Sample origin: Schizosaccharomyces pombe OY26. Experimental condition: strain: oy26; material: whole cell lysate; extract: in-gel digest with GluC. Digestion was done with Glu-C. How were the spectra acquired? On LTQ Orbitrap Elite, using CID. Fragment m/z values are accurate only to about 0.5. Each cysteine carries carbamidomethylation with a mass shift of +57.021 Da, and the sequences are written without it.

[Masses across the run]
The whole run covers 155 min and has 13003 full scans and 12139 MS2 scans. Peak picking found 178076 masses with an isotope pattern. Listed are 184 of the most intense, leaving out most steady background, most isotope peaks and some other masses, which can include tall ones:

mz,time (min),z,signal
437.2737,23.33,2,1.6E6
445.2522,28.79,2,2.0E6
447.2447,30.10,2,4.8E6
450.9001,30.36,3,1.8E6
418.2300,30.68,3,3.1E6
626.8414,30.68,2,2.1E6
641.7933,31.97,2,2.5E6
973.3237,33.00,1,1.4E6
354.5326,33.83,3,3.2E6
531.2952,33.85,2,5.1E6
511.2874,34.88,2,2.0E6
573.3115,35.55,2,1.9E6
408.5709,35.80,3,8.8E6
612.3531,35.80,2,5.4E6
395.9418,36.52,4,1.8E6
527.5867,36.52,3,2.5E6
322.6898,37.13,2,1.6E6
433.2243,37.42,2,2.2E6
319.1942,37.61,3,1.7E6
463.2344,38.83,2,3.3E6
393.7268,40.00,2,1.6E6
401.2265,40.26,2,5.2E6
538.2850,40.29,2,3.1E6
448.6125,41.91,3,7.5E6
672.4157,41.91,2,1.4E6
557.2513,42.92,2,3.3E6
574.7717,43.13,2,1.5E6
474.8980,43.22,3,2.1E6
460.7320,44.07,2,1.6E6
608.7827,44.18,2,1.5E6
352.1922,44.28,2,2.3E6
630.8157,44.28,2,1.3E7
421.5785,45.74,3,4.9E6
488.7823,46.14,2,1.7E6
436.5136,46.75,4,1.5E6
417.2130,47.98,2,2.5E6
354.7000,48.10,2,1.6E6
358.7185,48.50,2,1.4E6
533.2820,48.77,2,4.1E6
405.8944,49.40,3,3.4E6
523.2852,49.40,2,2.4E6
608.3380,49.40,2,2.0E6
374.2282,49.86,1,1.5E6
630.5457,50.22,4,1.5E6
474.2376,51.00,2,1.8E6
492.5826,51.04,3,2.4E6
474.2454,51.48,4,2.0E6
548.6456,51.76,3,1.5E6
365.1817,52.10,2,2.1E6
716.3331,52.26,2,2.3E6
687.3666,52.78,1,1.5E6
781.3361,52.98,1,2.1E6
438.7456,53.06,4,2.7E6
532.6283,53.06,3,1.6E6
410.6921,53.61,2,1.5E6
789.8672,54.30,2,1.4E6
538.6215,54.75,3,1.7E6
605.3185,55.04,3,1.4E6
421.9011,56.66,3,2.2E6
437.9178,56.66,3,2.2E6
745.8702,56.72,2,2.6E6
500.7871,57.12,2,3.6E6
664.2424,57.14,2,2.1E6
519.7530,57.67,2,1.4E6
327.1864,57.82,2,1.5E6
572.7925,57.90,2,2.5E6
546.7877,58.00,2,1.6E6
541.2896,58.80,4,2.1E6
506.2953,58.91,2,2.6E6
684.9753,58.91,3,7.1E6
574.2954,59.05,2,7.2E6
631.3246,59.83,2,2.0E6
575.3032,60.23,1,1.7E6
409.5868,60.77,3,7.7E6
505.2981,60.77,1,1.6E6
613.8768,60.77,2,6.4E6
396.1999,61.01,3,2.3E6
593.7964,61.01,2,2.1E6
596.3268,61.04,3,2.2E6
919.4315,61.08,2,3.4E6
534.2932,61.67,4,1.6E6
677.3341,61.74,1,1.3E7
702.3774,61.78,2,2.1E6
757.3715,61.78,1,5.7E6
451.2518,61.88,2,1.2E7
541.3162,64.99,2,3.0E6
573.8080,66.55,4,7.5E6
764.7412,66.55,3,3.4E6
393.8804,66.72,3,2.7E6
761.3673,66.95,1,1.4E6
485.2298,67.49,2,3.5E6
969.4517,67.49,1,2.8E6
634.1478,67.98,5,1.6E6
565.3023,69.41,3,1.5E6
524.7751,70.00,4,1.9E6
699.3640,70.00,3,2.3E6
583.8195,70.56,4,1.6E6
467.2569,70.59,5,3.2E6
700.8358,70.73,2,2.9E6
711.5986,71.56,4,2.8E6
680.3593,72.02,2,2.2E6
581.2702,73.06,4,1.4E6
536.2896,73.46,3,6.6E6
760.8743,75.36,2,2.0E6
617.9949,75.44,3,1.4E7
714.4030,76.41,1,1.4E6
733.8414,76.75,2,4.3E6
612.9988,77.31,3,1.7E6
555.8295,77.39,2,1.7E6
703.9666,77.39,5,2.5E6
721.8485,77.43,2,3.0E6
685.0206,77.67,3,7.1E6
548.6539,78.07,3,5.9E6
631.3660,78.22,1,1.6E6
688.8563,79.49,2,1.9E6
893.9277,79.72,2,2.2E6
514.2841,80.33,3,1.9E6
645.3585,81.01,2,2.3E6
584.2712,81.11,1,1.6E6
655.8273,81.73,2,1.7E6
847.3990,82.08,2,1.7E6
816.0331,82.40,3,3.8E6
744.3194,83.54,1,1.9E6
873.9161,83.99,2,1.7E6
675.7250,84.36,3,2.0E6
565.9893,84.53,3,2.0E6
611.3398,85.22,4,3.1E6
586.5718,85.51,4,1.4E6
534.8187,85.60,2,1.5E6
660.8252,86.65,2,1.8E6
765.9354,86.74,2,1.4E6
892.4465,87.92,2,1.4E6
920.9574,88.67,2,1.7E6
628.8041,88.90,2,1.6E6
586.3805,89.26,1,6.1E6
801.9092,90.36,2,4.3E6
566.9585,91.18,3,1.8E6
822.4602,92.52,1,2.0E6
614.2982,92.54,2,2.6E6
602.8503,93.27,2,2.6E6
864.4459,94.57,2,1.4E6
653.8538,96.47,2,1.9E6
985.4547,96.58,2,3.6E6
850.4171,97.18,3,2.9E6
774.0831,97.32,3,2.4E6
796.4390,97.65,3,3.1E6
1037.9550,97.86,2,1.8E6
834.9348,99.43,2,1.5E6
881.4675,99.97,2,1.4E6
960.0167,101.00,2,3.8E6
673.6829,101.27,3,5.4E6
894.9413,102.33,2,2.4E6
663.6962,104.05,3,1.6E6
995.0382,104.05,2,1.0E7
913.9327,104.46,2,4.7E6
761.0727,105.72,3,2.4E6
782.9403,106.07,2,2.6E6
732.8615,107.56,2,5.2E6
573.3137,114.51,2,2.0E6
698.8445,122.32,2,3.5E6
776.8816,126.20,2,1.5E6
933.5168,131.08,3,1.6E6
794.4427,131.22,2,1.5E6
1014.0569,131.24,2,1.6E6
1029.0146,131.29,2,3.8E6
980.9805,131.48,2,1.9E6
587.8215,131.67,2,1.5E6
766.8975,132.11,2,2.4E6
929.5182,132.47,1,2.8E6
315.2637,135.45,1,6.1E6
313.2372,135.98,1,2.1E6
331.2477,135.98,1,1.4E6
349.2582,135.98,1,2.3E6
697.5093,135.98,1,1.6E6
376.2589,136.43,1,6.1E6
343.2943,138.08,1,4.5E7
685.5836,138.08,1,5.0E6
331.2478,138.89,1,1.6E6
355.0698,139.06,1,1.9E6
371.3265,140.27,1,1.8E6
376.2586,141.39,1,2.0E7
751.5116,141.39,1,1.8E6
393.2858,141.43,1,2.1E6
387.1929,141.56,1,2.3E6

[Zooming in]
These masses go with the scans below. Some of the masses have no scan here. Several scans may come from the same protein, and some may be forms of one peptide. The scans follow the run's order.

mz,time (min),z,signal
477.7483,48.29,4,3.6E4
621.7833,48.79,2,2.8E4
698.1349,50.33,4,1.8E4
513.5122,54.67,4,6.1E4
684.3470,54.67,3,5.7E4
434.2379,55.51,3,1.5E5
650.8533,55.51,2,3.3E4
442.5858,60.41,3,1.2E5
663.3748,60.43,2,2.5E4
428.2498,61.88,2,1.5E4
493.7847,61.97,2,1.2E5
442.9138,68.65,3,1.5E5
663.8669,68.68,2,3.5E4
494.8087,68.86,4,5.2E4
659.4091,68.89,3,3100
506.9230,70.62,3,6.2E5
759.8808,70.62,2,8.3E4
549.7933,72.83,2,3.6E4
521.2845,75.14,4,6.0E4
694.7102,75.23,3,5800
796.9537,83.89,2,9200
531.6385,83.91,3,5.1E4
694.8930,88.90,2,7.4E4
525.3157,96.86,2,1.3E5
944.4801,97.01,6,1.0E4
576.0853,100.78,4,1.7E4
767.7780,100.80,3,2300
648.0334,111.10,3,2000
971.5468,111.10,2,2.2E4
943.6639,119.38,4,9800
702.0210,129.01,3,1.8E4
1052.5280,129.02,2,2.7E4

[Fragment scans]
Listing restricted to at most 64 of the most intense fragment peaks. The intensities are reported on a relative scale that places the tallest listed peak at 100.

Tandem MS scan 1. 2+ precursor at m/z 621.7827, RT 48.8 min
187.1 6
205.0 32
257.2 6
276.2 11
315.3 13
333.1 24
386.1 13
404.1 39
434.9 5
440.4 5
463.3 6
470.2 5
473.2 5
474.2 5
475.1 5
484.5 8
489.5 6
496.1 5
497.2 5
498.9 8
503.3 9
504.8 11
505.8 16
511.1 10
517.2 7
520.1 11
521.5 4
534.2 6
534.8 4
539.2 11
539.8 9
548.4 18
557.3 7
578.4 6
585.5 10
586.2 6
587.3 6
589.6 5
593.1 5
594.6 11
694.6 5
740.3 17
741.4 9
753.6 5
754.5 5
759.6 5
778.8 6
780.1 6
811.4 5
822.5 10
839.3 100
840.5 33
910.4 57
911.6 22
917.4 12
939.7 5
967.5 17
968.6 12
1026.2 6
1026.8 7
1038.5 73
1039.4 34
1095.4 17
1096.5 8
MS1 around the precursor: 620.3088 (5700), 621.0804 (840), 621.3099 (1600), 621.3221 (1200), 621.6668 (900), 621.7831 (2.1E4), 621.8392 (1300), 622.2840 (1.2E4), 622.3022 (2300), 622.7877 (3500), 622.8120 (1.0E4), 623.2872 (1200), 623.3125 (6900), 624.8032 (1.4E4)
Call: SESGEHIVAGAGE
Chance of being right: 0.99
Identified fragments: 187.1 is y2-H2O; 205.0 is y2; 276.2 is y3 or a3; 333.1 is y4; 386.1 is y5-H2O; 404.1 is y5; 470.2 is y10(2+); 503.3 is y6; 504.8 is y11-H2O(2+); 548.4 is b12(2+); 578.4 is y12(2+); 740.3 is b7; 741.4 is b7 13C; 811.4 is a8; 839.3 is b8; 910.4 is b9; 911.6 is b9 13C; 967.5 is b10; 968.6 is b10 13C; 1038.5 is b11; 1039.4 is b11 13C; 1095.4 is b12; 1096.5 is b12 13C

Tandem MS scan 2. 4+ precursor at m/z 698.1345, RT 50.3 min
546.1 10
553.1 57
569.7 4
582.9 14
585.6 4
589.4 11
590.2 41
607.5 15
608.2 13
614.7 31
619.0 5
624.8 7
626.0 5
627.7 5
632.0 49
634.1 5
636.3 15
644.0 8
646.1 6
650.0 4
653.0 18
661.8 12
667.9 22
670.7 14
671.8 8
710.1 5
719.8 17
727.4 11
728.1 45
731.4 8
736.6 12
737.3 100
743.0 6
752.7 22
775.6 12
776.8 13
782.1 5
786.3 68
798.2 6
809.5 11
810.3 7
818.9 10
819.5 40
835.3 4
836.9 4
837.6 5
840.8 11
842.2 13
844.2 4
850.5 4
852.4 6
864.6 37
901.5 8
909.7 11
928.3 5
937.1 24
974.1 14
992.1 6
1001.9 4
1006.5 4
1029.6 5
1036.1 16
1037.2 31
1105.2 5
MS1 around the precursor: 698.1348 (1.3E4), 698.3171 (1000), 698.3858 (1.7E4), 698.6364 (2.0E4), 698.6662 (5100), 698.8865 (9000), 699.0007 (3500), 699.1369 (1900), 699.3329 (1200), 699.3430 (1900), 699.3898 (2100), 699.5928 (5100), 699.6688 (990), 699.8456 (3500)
Call: unassigned

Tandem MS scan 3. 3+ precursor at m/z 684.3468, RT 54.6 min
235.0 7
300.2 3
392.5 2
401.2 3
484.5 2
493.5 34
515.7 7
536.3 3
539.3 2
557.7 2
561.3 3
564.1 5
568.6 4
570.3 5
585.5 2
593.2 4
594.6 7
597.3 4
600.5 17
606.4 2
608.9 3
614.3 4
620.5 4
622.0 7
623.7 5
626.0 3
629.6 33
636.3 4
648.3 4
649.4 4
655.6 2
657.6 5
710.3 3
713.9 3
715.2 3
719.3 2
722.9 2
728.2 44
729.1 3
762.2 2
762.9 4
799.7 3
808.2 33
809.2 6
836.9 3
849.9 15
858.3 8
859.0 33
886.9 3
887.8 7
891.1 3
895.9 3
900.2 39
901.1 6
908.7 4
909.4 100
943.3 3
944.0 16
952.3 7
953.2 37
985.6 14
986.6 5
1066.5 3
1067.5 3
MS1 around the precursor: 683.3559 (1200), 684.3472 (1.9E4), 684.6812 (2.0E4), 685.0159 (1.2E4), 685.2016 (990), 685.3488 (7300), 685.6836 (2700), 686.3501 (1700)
Call: GLKRLSKSDPCVLCTTSE
Chance of being right: 0.99
Identified fragments: 235.0 is y2; 493.5 is b9(2+); 597.3 is y5; 600.5 is b16-H2O(3+); 710.3 is y6; 728.2 is b13(2+); 808.2 is b14(2+); 909.4 is b16(2+); 985.6 is b9; 986.6 is b9 13C; 1066.5 is y9; 1067.5 is y9 13C

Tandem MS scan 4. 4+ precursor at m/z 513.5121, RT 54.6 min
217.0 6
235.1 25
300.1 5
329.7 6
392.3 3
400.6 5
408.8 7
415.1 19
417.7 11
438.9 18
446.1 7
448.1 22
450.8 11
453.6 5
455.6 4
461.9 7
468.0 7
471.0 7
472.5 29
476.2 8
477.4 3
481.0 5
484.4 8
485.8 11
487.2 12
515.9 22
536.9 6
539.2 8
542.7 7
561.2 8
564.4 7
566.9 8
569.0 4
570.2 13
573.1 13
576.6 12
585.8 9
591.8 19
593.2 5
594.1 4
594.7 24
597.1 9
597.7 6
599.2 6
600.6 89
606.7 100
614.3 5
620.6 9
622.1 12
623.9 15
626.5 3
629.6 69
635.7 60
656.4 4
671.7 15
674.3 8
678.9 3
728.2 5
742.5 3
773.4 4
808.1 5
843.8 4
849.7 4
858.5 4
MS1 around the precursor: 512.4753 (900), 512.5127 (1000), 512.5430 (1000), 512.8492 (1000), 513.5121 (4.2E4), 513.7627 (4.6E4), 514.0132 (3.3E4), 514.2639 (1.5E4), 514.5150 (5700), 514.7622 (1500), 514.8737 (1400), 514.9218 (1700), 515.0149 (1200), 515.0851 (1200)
The same neutral mass as scan 3, at another charge and at about the same time. The peaks in common include that scan's b14(2+), y2 and y5.
Call: GLKRLSKSDPCVLCTTSE
Chance of being right: 0.99
Identified fragments: 235.1 is y2; 415.1 is b11(3+); 448.1 is b12(3+); 484.4 is b9-H2O(2+); 485.8 is b13(3+); 597.1 is y5; 606.7 is b16(3+); 622.1 is b11(2+); 635.7 is b17(3+); 671.7 is b12(2+); 742.5 is y13(2+); 808.1 is b14(2+); 858.5 is b15(2+)

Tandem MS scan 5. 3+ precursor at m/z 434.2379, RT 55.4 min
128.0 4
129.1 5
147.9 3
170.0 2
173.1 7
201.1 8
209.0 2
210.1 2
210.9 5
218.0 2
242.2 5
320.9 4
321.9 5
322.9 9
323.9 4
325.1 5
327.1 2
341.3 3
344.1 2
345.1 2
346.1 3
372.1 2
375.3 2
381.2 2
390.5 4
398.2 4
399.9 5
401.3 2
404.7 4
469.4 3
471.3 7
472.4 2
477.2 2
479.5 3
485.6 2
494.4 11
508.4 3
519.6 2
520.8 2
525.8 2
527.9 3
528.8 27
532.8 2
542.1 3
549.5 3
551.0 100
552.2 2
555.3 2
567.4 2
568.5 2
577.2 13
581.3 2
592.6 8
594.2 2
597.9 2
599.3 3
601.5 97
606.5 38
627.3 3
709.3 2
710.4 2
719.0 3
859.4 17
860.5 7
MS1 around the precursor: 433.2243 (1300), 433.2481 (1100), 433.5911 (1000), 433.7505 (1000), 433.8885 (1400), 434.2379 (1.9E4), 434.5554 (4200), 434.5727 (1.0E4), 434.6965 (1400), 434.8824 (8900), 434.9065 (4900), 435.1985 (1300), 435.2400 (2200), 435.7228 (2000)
Call: VTIKPDEKELE
Chance of being right: 0.99
Identified fragments: 147.9 is y1; 173.1 is a2; 201.1 is b2; 494.4 is y8(2+); 551.0 is y9(2+); 577.2 is b10(2+); 601.5 is y10(2+); 859.4 is y7; 860.5 is y7 13C

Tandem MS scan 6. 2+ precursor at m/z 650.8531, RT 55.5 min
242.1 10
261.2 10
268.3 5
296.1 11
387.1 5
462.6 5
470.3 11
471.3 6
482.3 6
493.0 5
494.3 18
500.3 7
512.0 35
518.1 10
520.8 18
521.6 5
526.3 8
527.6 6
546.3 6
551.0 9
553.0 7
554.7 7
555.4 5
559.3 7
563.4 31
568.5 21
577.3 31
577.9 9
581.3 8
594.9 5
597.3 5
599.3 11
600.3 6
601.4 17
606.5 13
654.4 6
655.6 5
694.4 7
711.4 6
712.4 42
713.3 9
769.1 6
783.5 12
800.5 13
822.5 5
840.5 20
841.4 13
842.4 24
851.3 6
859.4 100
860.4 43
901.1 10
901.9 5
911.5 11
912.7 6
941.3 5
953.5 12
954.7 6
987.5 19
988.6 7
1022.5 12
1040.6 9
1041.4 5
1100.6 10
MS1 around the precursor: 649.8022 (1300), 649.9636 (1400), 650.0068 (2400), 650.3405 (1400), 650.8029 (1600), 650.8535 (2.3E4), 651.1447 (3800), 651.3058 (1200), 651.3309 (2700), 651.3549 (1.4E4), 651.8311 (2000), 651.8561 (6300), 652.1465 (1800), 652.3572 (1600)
Same neutral mass as scan 5, at another charge and at about the same time. Shared peaks include scan 5's b10(2+), y7, y8(2+), y9(2+) and y10(2+).
Call: VTIKPDEKELE
Chance of being right: 0.99
Identified fragments: 261.2 is y2; 296.1 is b3-H2O; 494.3 is y8(2+); 500.3 is y4-H2O; 512.0 is b9-H2O(2+); 518.1 is y4; 520.8 is b9(2+); 551.0 is y9(2+); 577.3 is b10(2+); 601.4 is y10(2+); 654.4 is b6; 783.5 is b7; 842.4 is y7-NH3; 859.4 is y7; 860.4 is y7 13C; 911.5 is b8; 912.7 is b8 13C; 987.5 is y8; 988.6 is y8 13C; 1022.5 is b9-H2O; 1040.6 is b9; 1041.4 is b9 13C; 1100.6 is y9

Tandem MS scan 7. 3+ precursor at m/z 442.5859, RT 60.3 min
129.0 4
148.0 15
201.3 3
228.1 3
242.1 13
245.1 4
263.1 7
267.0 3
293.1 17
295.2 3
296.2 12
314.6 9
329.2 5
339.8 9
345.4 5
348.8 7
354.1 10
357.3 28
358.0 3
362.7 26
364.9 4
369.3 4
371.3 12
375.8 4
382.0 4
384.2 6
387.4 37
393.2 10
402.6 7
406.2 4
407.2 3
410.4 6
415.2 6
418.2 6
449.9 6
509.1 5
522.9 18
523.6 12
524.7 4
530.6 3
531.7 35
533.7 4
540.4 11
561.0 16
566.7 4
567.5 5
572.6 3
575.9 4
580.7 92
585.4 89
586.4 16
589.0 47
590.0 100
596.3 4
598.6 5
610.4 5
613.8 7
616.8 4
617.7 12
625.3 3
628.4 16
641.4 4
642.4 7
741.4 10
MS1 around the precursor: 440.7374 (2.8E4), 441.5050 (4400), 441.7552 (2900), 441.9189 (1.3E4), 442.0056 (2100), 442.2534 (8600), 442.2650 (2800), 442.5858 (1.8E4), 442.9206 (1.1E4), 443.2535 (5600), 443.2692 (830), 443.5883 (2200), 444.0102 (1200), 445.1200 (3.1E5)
Call: VKNGNDLPKLVE
Chance of being right: 0.99
Identified fragments: 148.0 is y1; 228.1 is b2; 293.1 is y5(2+); 314.6 is b6(2+); 371.3 is b7(2+) or a4; 540.4 is b10(2+); 585.4 is y5; 586.4 is y5 13C; 590.0 is b11(2+); 628.4 is b6; 741.4 is b7

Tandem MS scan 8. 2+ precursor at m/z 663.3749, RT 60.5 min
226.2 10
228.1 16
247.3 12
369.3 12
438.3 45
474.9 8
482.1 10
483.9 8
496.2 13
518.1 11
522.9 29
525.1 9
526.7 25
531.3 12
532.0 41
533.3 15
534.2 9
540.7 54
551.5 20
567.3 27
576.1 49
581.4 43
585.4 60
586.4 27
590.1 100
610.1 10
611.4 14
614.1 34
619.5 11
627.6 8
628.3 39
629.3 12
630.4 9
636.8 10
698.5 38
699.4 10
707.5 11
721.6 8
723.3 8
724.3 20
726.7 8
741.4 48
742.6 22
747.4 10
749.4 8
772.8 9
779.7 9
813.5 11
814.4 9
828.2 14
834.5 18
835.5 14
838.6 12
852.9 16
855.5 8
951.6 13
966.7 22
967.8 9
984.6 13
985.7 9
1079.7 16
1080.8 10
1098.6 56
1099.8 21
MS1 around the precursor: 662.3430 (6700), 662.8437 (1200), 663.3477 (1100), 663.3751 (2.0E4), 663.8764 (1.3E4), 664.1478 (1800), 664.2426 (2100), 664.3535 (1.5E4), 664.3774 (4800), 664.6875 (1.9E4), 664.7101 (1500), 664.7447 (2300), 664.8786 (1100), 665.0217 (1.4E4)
The same neutral mass as scan 7, at another charge and at about the same time. The peaks in common include that scan's b2, b6, b7, b11(2+) and y5.
Call: VKNGNDLPKLVE
Chance of being right: 0.99
Identified fragments: 228.1 is b2; 247.3 is y2; 483.9 is b9(2+) or y9-H2O(2+); 585.4 is y5; 586.4 is y5 13C; 590.1 is b11(2+); 614.1 is y11(2+); 628.3 is b6; 629.3 is b6 13C; 698.5 is y6; 699.4 is y6 13C; 723.3 is b7-H2O; 724.3 is b7-NH3; 741.4 is b7; 742.6 is b7 13C; 813.5 is y7; 838.6 is b8; 966.7 is b9; 967.8 is b9 13C; 984.6 is y9; 985.7 is y9 13C; 1079.7 is b10; 1080.8 is b10 13C; 1098.6 is y10; 1099.8 is y10 13C

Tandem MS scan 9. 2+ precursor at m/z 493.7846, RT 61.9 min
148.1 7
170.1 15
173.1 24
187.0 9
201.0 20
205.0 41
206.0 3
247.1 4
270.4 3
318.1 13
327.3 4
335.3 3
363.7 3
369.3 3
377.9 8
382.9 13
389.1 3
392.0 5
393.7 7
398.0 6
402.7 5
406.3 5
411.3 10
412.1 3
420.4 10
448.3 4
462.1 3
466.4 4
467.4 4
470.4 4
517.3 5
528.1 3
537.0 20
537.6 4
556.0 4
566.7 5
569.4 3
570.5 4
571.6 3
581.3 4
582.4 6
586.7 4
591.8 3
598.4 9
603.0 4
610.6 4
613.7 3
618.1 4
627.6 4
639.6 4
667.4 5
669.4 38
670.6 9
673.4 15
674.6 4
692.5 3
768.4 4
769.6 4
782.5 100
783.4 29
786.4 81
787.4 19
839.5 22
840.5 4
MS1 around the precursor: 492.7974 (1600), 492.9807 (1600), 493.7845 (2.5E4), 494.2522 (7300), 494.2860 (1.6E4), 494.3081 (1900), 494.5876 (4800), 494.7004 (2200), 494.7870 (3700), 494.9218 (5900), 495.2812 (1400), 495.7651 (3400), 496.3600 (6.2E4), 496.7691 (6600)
Call: TVLRQALGE
Chance of being right: 0.99
Identified fragments: 148.1 is y1; 173.1 is a2; 187.0 is y2-H2O; 201.0 is b2; 205.0 is y2; 318.1 is y3; 393.7 is y7(2+); 420.4 is b8(2+); 470.4 is b4; 517.3 is y5; 581.3 is b5-NH3; 598.4 is b5; 669.4 is b6; 670.6 is b6 13C; 673.4 is y6; 674.6 is y6 13C; 768.4 is y7-H2O; 782.5 is b7; 783.4 is b7 13C; 786.4 is y7; 787.4 is y7 13C; 839.5 is b8; 840.5 is b8 13C

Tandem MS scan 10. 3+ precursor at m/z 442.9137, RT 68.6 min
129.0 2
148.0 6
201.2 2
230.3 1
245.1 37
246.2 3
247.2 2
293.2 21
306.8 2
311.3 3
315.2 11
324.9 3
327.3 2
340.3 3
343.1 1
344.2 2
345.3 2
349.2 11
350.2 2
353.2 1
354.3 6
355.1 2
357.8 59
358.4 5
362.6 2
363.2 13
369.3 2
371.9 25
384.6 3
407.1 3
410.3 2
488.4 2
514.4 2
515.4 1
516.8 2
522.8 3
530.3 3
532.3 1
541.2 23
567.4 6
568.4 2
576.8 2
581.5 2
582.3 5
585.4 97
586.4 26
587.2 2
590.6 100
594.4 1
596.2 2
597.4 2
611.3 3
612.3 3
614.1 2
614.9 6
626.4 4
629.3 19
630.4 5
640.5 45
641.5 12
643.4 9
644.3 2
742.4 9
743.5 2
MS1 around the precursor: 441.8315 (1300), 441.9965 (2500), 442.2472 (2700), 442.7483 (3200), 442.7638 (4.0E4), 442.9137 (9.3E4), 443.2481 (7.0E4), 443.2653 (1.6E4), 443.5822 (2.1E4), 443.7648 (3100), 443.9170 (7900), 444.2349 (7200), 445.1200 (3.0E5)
Compared with scan 7, the neutral mass is about 0.98 Da heavier. Shared peaks include that scan's y1, y5 and y5(2+).
Call: VKN[Deamidated]GNDLPKLVE
Chance of being right: 0.90
Other candidates: VKNGN[Deamidated]DLPKLVE - 0.05
Identified fragments, taking the likeliest candidate: 148.0 is y1; 245.1 is y4(2+); 293.2 is y5(2+); 315.2 is b6(2+) or a3; 371.9 is b7(2+); 514.4 is b5; 541.2 is b10(2+) or y10-H2O(2+); 567.4 is y5-H2O; 568.4 is y5-H2O 13C; 585.4 is y5; 586.4 is y5 13C; 590.6 is b11(2+); 611.3 is b6-H2O; 629.3 is b6; 630.4 is b6 13C; 742.4 is b7; 743.5 is b7 13C

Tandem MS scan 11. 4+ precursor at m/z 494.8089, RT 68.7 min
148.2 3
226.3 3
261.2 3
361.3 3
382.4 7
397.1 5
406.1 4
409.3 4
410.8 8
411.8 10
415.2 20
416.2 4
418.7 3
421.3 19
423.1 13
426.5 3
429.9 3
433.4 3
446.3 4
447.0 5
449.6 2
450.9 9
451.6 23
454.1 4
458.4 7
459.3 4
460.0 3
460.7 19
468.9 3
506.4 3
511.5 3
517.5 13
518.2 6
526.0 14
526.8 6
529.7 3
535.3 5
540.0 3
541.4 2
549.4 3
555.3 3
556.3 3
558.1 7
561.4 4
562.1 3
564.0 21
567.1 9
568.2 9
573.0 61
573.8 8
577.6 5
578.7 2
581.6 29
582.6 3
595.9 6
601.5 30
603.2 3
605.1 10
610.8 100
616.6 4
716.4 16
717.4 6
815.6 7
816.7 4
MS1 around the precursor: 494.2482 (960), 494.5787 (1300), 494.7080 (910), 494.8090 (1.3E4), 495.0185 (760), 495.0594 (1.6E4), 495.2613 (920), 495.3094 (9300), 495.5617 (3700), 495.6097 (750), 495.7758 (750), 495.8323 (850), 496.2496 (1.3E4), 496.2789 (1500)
Call: RIRPVVVVNKVDRALLE
Chance of being right: 0.99
Identified fragments: 148.2 is y1; 261.2 is y2; 410.8 is b7(2+); 421.3 is b11(3+); 451.6 is b8-H2O(2+); 460.7 is b8(2+); 517.5 is b9(2+); 581.6 is b10(2+); 601.5 is y5; 610.8 is b16(3+); 716.4 is y6; 717.4 is y6 13C; 815.6 is y7; 816.7 is y7 13C

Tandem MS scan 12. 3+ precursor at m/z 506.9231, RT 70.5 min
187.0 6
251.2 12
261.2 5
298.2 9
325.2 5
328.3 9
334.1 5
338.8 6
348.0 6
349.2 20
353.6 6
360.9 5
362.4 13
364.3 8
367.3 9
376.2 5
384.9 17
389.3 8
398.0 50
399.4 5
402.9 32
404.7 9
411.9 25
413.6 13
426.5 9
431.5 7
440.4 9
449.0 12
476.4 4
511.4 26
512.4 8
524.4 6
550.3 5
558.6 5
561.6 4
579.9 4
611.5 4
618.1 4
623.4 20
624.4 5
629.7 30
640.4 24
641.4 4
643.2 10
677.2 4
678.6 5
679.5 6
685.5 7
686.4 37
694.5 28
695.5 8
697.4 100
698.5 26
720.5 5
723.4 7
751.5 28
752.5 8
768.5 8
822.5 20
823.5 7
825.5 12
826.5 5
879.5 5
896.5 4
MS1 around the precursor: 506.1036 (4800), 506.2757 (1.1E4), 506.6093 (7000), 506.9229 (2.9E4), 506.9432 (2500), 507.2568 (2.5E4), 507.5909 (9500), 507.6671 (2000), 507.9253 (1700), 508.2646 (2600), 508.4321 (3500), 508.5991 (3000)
Call: SGEHIVAGAGELHLE
Chance of being right: 0.99
Identified fragments: 261.2 is y2; 349.2 is y6(2+); 367.3 is b8-H2O(2+); 384.9 is y7(2+); 402.9 is b9-H2O(2+); 411.9 is b9(2+); 413.6 is y8(2+); 440.4 is b10(2+); 449.0 is y9(2+); 511.4 is y4; 512.4 is y4 13C; 524.4 is b5; 623.4 is b6 or y12(2+); 629.7 is b13(2+); 640.4 is y5; 641.4 is y5 13C; 686.4 is b14(2+); 694.5 is b7; 695.5 is b7 13C; 697.4 is y6; 698.5 is y6 13C; 751.5 is b8; 752.5 is b8 13C; 768.5 is y7; 822.5 is b9; 823.5 is b9 13C; 825.5 is y8; 826.5 is y8 13C; 879.5 is b10; 896.5 is y9

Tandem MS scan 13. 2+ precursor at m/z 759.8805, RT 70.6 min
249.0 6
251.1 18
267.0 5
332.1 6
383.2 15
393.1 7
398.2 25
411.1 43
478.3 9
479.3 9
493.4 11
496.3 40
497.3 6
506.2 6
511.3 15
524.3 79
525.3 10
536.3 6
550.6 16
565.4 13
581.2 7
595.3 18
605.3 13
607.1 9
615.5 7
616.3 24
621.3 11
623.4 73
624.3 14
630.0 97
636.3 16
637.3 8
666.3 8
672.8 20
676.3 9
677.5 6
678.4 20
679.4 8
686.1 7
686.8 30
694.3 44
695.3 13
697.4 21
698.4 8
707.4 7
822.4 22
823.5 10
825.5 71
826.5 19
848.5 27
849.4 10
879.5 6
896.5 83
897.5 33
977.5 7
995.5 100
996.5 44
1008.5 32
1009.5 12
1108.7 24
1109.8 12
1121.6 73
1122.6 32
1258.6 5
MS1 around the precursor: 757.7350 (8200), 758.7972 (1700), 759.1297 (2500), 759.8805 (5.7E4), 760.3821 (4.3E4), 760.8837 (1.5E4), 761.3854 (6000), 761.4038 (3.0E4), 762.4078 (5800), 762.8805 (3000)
The same neutral mass as scan 12, at another charge and at about the same time. Recurring here: scan 12's b7, b9, b10, b13(2+), y4, y6, y8 and y9.
Call: SGEHIVAGAGELHLE
Chance of being right: 0.99
Identified fragments: 383.2 is a4; 393.1 is b4-H2O; 398.2 is y3; 411.1 is b4; 493.4 is y4-H2O; 496.3 is a5; 506.2 is b5-H2O; 511.3 is y4; 524.3 is b5; 525.3 is b5 13C; 595.3 is a6; 605.3 is b6-H2O; 623.4 is b6; 624.3 is b6 13C; 630.0 is b13(2+); 666.3 is a7; 676.3 is b7-H2O; 694.3 is b7; 695.3 is b7 13C; 697.4 is y6; 698.4 is y6 13C; 707.4 is y14-H2O(2+); 822.4 is b9; 823.5 is b9 13C; 825.5 is y8; 826.5 is y8 13C; 879.5 is b10; 896.5 is y9; 897.5 is y9 13C; 977.5 is y10-H2O; 995.5 is y10; 996.5 is y10 13C; 1008.5 is b11; 1009.5 is b11 13C; 1108.7 is y11; 1109.8 is y11 13C; 1121.6 is b12; 1122.6 is b12 13C; 1258.6 is b13

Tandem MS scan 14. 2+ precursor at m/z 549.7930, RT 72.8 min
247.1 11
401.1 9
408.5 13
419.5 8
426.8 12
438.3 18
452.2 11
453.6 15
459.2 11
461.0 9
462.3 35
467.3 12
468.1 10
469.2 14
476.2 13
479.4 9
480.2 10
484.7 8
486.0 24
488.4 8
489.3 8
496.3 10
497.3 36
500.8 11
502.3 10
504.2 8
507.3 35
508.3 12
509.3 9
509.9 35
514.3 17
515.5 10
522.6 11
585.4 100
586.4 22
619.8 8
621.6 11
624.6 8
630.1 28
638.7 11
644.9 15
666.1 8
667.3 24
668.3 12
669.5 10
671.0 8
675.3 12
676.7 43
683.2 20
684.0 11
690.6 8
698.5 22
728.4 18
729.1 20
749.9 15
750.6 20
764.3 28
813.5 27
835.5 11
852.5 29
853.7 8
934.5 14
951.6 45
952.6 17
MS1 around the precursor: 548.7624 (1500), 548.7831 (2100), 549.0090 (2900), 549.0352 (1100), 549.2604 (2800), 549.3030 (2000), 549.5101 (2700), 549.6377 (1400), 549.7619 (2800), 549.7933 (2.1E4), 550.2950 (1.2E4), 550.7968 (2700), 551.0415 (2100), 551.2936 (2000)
Relative to scan 8, the neutral mass is about 227.16 Da lighter. Shared peaks include that scan's y2, y5, y6 and y7. Moved by the same mass: that scan's b6 to 401.1 (b4 here), b7 to 514.3 (b5 here), b10 to 852.5 (b8 here).
Call: NGNDLPKLVE
Chance of being right: 0.99
Identified fragments: 247.1 is y2; 401.1 is b4; 488.4 is y4; 496.3 is b5-H2O; 497.3 is b5-NH3; 514.3 is b5; 585.4 is y5; 586.4 is y5 13C; 698.5 is y6; 813.5 is y7; 835.5 is b8-NH3; 852.5 is b8; 853.7 is b8 13C; 934.5 is b9-NH3; 951.6 is b9; 952.6 is b9 13C

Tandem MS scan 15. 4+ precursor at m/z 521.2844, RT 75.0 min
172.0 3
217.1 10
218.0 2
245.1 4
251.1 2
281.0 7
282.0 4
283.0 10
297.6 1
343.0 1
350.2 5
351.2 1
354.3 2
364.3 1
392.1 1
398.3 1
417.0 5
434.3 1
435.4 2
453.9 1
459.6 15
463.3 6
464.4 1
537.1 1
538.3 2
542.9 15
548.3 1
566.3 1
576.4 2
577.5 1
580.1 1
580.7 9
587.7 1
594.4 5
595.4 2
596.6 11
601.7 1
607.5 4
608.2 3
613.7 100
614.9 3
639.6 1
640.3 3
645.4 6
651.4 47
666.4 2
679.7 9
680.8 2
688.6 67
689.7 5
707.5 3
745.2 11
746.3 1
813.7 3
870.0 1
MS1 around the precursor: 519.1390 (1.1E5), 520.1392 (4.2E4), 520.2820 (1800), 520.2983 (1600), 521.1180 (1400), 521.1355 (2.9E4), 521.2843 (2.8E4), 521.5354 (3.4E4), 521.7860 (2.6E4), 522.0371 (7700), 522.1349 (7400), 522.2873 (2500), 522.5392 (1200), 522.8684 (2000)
Call: MIVLHLPSPKTAQQYRAE
Chance of being right: 0.99
Identified fragments: 217.1 is a2; 245.1 is b2; 459.6 is y12(3+); 538.3 is y4; 542.9 is y14(3+); 576.4 is b5-H2O; 580.7 is y15(3+); 594.4 is b5; 595.4 is b5 13C; 596.6 is y10(2+); 613.7 is y16(3+); 651.4 is y17(3+); 666.4 is y5; 688.6 is y12(2+); 707.5 is b6; 745.2 is y13(2+); 813.7 is y14(2+)

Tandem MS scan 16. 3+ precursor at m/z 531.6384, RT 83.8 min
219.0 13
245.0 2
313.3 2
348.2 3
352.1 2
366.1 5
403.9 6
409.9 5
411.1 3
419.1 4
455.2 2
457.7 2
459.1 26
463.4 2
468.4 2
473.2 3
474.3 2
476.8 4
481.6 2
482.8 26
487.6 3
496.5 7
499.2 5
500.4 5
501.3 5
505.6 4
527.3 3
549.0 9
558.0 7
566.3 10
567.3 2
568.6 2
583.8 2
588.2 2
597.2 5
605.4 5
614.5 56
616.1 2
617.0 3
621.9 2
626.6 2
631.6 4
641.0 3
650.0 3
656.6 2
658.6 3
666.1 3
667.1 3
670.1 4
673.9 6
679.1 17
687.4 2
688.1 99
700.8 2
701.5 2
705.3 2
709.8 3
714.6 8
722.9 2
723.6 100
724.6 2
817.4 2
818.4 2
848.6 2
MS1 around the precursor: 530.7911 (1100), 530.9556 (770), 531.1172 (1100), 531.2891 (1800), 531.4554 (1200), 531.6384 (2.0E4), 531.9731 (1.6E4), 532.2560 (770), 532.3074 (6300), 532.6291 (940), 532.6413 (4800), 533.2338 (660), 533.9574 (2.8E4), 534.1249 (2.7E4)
Call: RGVTIKSTAISLFAE
Chance of being right: 0.99
Identified fragments: 219.0 is y2; 366.1 is y3; 459.1 is b13(3+); 482.8 is b14(3+); 527.3 is b5; 549.0 is b11-H2O(2+); 566.3 is y5; 567.3 is y5 13C; 614.5 is b12(2+); 641.0 is y12(2+); 679.1 is y6 or b13-H2O(2+); 688.1 is b13(2+); 714.6 is b14-H2O(2+); 723.6 is b14(2+)

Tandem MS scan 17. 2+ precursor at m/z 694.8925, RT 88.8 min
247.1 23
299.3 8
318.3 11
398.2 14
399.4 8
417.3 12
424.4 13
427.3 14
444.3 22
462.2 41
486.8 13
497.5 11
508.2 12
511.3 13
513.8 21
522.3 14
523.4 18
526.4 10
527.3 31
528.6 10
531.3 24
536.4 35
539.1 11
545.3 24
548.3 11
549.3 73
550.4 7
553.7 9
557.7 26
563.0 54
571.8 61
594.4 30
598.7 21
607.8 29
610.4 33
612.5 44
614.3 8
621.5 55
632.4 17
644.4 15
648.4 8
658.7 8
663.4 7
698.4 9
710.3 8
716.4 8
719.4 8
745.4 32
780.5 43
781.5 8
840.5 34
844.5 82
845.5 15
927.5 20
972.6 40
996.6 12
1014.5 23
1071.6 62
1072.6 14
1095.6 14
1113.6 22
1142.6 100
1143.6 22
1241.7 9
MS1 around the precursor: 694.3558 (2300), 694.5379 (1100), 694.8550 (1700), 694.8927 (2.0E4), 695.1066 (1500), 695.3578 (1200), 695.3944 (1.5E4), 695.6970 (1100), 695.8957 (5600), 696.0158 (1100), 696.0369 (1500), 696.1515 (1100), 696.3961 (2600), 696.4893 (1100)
Call: KFSVSPVVQVAVE
Chance of being right: 0.99
Identified fragments: 247.1 is y2; 417.3 is y4; 444.3 is b4-H2O; 462.2 is b4; 486.8 is b9(2+); 527.3 is y5-H2O or b10-H2O(2+); 531.3 is b5-H2O; 536.4 is b10(2+); 545.3 is y5; 549.3 is b5; 550.4 is b5 13C; 571.8 is b11(2+); 621.5 is b12(2+); 644.4 is y6; 745.4 is b7; 840.5 is y8; 844.5 is b8; 845.5 is b8 13C; 927.5 is y9; 972.6 is b9; 1071.6 is b10; 1072.6 is b10 13C; 1095.6 is y11-H2O; 1113.6 is y11; 1142.6 is b11; 1143.6 is b11 13C; 1241.7 is b12

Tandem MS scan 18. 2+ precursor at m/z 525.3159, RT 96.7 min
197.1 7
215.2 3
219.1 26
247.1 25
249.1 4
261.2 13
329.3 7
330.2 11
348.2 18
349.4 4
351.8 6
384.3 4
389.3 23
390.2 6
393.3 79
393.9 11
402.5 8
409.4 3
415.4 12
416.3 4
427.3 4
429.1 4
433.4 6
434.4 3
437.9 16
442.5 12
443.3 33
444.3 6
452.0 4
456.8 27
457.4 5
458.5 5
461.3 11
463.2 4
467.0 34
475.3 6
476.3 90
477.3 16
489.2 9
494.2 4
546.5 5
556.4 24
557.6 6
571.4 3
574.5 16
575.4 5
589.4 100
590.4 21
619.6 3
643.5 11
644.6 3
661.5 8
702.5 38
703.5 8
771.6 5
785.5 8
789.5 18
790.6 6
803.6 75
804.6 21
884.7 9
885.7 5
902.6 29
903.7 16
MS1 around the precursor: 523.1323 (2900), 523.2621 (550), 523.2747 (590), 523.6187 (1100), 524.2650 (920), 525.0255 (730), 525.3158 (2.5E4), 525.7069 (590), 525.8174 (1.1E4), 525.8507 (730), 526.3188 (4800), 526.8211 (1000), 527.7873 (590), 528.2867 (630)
Call: VFTLLSKLE
Chance of being right: 0.99
Identified fragments: 219.1 is a2; 247.1 is b2; 261.2 is y2; 330.2 is b3-H2O; 348.2 is b3; 351.8 is y6(2+); 389.3 is y3; 390.2 is y3 13C; 393.3 is y7-H2O(2+); 443.3 is b4-H2O; 444.3 is b4-H2O 13C; 461.3 is b4; 467.0 is y8-H2O(2+); 476.3 is y4; 477.3 is y4 13C; 556.4 is b5-H2O; 557.6 is b5-H2O 13C; 571.4 is y5-H2O; 574.5 is b5; 575.4 is b5 13C; 589.4 is y5; 590.4 is y5 13C; 643.5 is b6-H2O; 644.6 is b6-H2O 13C; 661.5 is b6; 702.5 is y6; 703.5 is y6 13C; 771.6 is b7-H2O; 785.5 is y7-H2O; 789.5 is b7; 790.6 is b7 13C; 803.6 is y7; 804.6 is y7 13C; 884.7 is b8-H2O; 902.6 is b8; 903.7 is b8 13C

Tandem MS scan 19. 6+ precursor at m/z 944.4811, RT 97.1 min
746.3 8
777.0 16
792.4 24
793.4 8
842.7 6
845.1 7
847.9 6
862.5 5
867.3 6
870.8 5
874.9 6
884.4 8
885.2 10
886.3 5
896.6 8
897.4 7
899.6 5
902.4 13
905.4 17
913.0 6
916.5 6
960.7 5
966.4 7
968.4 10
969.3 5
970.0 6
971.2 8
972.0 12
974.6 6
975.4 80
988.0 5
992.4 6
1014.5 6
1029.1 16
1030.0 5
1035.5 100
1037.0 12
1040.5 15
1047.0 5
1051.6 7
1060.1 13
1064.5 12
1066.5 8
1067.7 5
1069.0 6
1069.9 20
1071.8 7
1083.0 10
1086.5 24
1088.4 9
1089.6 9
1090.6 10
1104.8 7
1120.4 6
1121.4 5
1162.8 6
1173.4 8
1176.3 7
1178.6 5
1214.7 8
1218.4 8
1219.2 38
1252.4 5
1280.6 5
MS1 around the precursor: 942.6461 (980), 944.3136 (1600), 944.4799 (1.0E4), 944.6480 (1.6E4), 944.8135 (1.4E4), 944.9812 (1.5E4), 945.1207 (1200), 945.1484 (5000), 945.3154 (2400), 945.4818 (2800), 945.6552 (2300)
Call: none found

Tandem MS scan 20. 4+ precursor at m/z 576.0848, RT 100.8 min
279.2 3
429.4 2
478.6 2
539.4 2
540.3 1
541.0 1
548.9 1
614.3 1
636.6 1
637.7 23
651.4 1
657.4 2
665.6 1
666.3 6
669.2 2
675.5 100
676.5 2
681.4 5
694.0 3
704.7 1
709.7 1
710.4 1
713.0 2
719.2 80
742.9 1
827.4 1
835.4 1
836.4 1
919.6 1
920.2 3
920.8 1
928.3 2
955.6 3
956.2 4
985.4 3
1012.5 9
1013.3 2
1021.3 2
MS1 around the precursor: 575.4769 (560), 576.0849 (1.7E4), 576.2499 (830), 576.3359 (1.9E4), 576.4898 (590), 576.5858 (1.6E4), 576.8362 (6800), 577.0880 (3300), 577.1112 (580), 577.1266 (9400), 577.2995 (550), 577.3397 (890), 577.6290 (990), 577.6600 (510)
Call: GKALLKVVMRKFLPAADALME
Chance of being right: 0.90
Identified fragments: 279.2 is y2; 637.7 is b18(3+); 675.5 is b19(3+); 681.4 is y12(2+); 719.2 is b20(3+); 920.2 is b17(2+); 955.6 is b18(2+); 1012.5 is b19(2+)

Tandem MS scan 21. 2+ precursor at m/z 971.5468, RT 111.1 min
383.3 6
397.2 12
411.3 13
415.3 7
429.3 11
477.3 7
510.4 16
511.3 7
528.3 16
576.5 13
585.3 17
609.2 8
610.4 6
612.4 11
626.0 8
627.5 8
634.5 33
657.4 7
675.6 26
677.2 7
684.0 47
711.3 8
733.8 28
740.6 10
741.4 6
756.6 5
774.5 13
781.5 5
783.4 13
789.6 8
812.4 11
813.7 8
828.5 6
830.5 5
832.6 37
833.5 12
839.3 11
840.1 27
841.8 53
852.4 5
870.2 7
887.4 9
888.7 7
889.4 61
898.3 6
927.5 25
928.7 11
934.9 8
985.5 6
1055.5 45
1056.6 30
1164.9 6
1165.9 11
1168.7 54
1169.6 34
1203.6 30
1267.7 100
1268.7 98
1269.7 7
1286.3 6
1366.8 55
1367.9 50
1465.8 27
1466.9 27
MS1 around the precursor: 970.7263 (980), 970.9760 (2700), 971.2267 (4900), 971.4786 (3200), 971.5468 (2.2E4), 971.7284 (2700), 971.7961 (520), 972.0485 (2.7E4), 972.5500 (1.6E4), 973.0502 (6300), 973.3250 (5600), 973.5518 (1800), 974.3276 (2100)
Call: VTAALRVTDGALVVVDTIE
Chance of being right: 0.99
Identified fragments: 477.3 is y4; 528.3 is b11(2+); 612.4 is b6; 634.5 is b13(2+); 657.4 is y6-H2O; 684.0 is b14(2+); 711.3 is b7; 774.5 is y7; 812.4 is b8; 887.4 is y8; 927.5 is b9; 1055.5 is b11; 1056.6 is b11 13C; 1168.7 is b12; 1169.6 is b12 13C; 1267.7 is b13; 1268.7 is b13 13C; 1366.8 is b14; 1367.9 is b14 13C; 1465.8 is b15; 1466.9 is b15 13C

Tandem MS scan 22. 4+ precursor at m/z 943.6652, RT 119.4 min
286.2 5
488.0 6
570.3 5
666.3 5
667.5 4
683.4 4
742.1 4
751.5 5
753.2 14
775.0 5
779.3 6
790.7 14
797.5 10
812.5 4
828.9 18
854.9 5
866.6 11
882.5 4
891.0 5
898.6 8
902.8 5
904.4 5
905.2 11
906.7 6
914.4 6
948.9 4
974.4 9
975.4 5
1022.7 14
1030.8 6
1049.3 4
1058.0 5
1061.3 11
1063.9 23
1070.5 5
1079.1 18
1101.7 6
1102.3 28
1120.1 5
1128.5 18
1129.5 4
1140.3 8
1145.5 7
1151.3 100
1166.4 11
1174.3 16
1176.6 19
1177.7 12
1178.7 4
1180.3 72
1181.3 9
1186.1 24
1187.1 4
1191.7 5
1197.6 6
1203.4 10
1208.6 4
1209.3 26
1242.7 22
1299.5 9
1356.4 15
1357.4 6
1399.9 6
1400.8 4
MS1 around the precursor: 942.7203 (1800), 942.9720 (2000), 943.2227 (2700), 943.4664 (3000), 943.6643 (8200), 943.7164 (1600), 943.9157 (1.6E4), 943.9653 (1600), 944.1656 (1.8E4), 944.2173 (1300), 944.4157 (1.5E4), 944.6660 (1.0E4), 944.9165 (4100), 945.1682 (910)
Call: MTDDDMKDMKEPADGTDFLVNLIDSPGHVDFSSE
Chance of being right: 0.90
Identified fragments: 683.4 is y6; 790.7 is b21(3+); 812.5 is b14(2+); 948.9 is b17(2+); 974.4 is y9; 975.4 is y9 13C; 1022.7 is b18(2+); 1061.3 is y10; 1063.9 is b29(3+); 1079.1 is b19(2+); 1128.5 is b20(2+); 1151.3 is b31(3+); 1176.6 is y11; 1177.7 is y11 13C; 1180.3 is b32(3+); 1209.3 is b33(3+); 1356.4 is b24(2+); 1399.9 is b25(2+)

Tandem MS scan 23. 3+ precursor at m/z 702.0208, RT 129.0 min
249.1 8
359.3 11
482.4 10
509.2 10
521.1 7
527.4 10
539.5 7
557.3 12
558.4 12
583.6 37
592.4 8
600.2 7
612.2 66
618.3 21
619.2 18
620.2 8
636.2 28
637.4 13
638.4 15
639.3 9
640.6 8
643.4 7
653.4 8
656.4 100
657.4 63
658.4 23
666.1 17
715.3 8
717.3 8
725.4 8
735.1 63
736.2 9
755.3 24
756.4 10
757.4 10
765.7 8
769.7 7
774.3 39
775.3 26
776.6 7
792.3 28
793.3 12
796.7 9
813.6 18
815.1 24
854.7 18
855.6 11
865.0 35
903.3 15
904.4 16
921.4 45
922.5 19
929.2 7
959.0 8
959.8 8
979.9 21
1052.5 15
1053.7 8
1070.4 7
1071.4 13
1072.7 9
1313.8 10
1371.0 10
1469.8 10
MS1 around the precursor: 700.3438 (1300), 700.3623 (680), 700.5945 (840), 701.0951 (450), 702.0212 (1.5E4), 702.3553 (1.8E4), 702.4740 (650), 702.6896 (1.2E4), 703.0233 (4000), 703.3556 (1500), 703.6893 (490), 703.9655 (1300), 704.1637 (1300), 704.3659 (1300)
Call: VTDGALVVVDTIEGVCVQTE
Chance of being right: 0.99
Identified fragments: 249.1 is y2; 557.3 is b6; 583.6 is b12-H2O(2+); 592.4 is b12(2+); 636.2 is y5; 638.4 is b7-H2O; 656.4 is b7; 717.3 is y6-H2O; 735.1 is b15(2+) or y6; 755.3 is b8; 756.4 is b8 13C; 774.3 is y7-H2O or y14(2+); 792.3 is y7; 793.3 is y7 13C; 815.1 is b16(2+); 903.3 is y8-H2O; 921.4 is y8; 922.5 is y8 13C; 1052.5 is b11-H2O; 1070.4 is b11

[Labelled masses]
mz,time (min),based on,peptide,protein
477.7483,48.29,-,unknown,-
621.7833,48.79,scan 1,SESGEHIVAGAGE,eft201
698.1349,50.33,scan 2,unknown,-
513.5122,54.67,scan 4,GLKRLSKSDPCVLCTTSE,eft201
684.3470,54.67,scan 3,GLKRLSKSDPCVLCTTSE,eft201
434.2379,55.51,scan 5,VTIKPDEKELE,eft201
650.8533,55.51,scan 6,VTIKPDEKELE,eft201
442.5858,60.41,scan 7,VKNGNDLPKLVE,eft201
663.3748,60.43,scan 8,VKNGNDLPKLVE,eft201
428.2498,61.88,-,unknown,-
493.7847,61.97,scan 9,TVLRQALGE,eft201
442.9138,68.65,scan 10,VKN[Deamidated]GNDLPKLVE (site uncertain),eft201
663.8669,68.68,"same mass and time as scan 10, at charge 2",VKN[Deamidated]GNDLPKLVE (site uncertain),eft201
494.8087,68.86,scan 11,RIRPVVVVNKVDRALLE,eft201
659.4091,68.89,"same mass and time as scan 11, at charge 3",RIRPVVVVNKVDRALLE,eft201
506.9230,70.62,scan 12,SGEHIVAGAGELHLE,eft201
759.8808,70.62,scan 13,SGEHIVAGAGELHLE,eft201
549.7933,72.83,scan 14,NGNDLPKLVE,eft201
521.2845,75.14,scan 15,MIVLHLPSPKTAQQYRAE,eft201
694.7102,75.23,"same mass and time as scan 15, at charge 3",MIVLHLPSPKTAQQYRAE,eft201
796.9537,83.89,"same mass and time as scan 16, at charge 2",RGVTIKSTAISLFAE,eft201
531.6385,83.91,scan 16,RGVTIKSTAISLFAE,eft201
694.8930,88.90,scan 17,KFSVSPVVQVAVE,eft201
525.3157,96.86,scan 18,VFTLLSKLE,eft201
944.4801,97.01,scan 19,unknown,-
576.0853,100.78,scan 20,GKALLKVVMRKFLPAADALME,eft201
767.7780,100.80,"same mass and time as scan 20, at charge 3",GKALLKVVMRKFLPAADALME,eft201
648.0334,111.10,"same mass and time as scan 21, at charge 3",VTAALRVTDGALVVVDTIE,eft201
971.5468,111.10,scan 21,VTAALRVTDGALVVVDTIE,eft201
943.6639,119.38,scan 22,MTDDDMKDMKEPADGTDFLVNLIDSPGHVDFSSE,eft201
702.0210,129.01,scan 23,VTDGALVVVDTIEGVCVQTE,eft201
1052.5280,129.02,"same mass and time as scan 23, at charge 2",VTDGALVVVDTIEGVCVQTE,eft201

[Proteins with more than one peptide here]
- Scans 1, 3, 4, 5, 6, 7, 8, 9, 10, 11, 12, 13, 14, 15, 16, 17, 18, 20, 21, 22 and 23: 16 peptides of Elongation factor 2 (eft201, O14460). These scans cover residues 66-166, 296-354 and 482-539 of its 842 residues.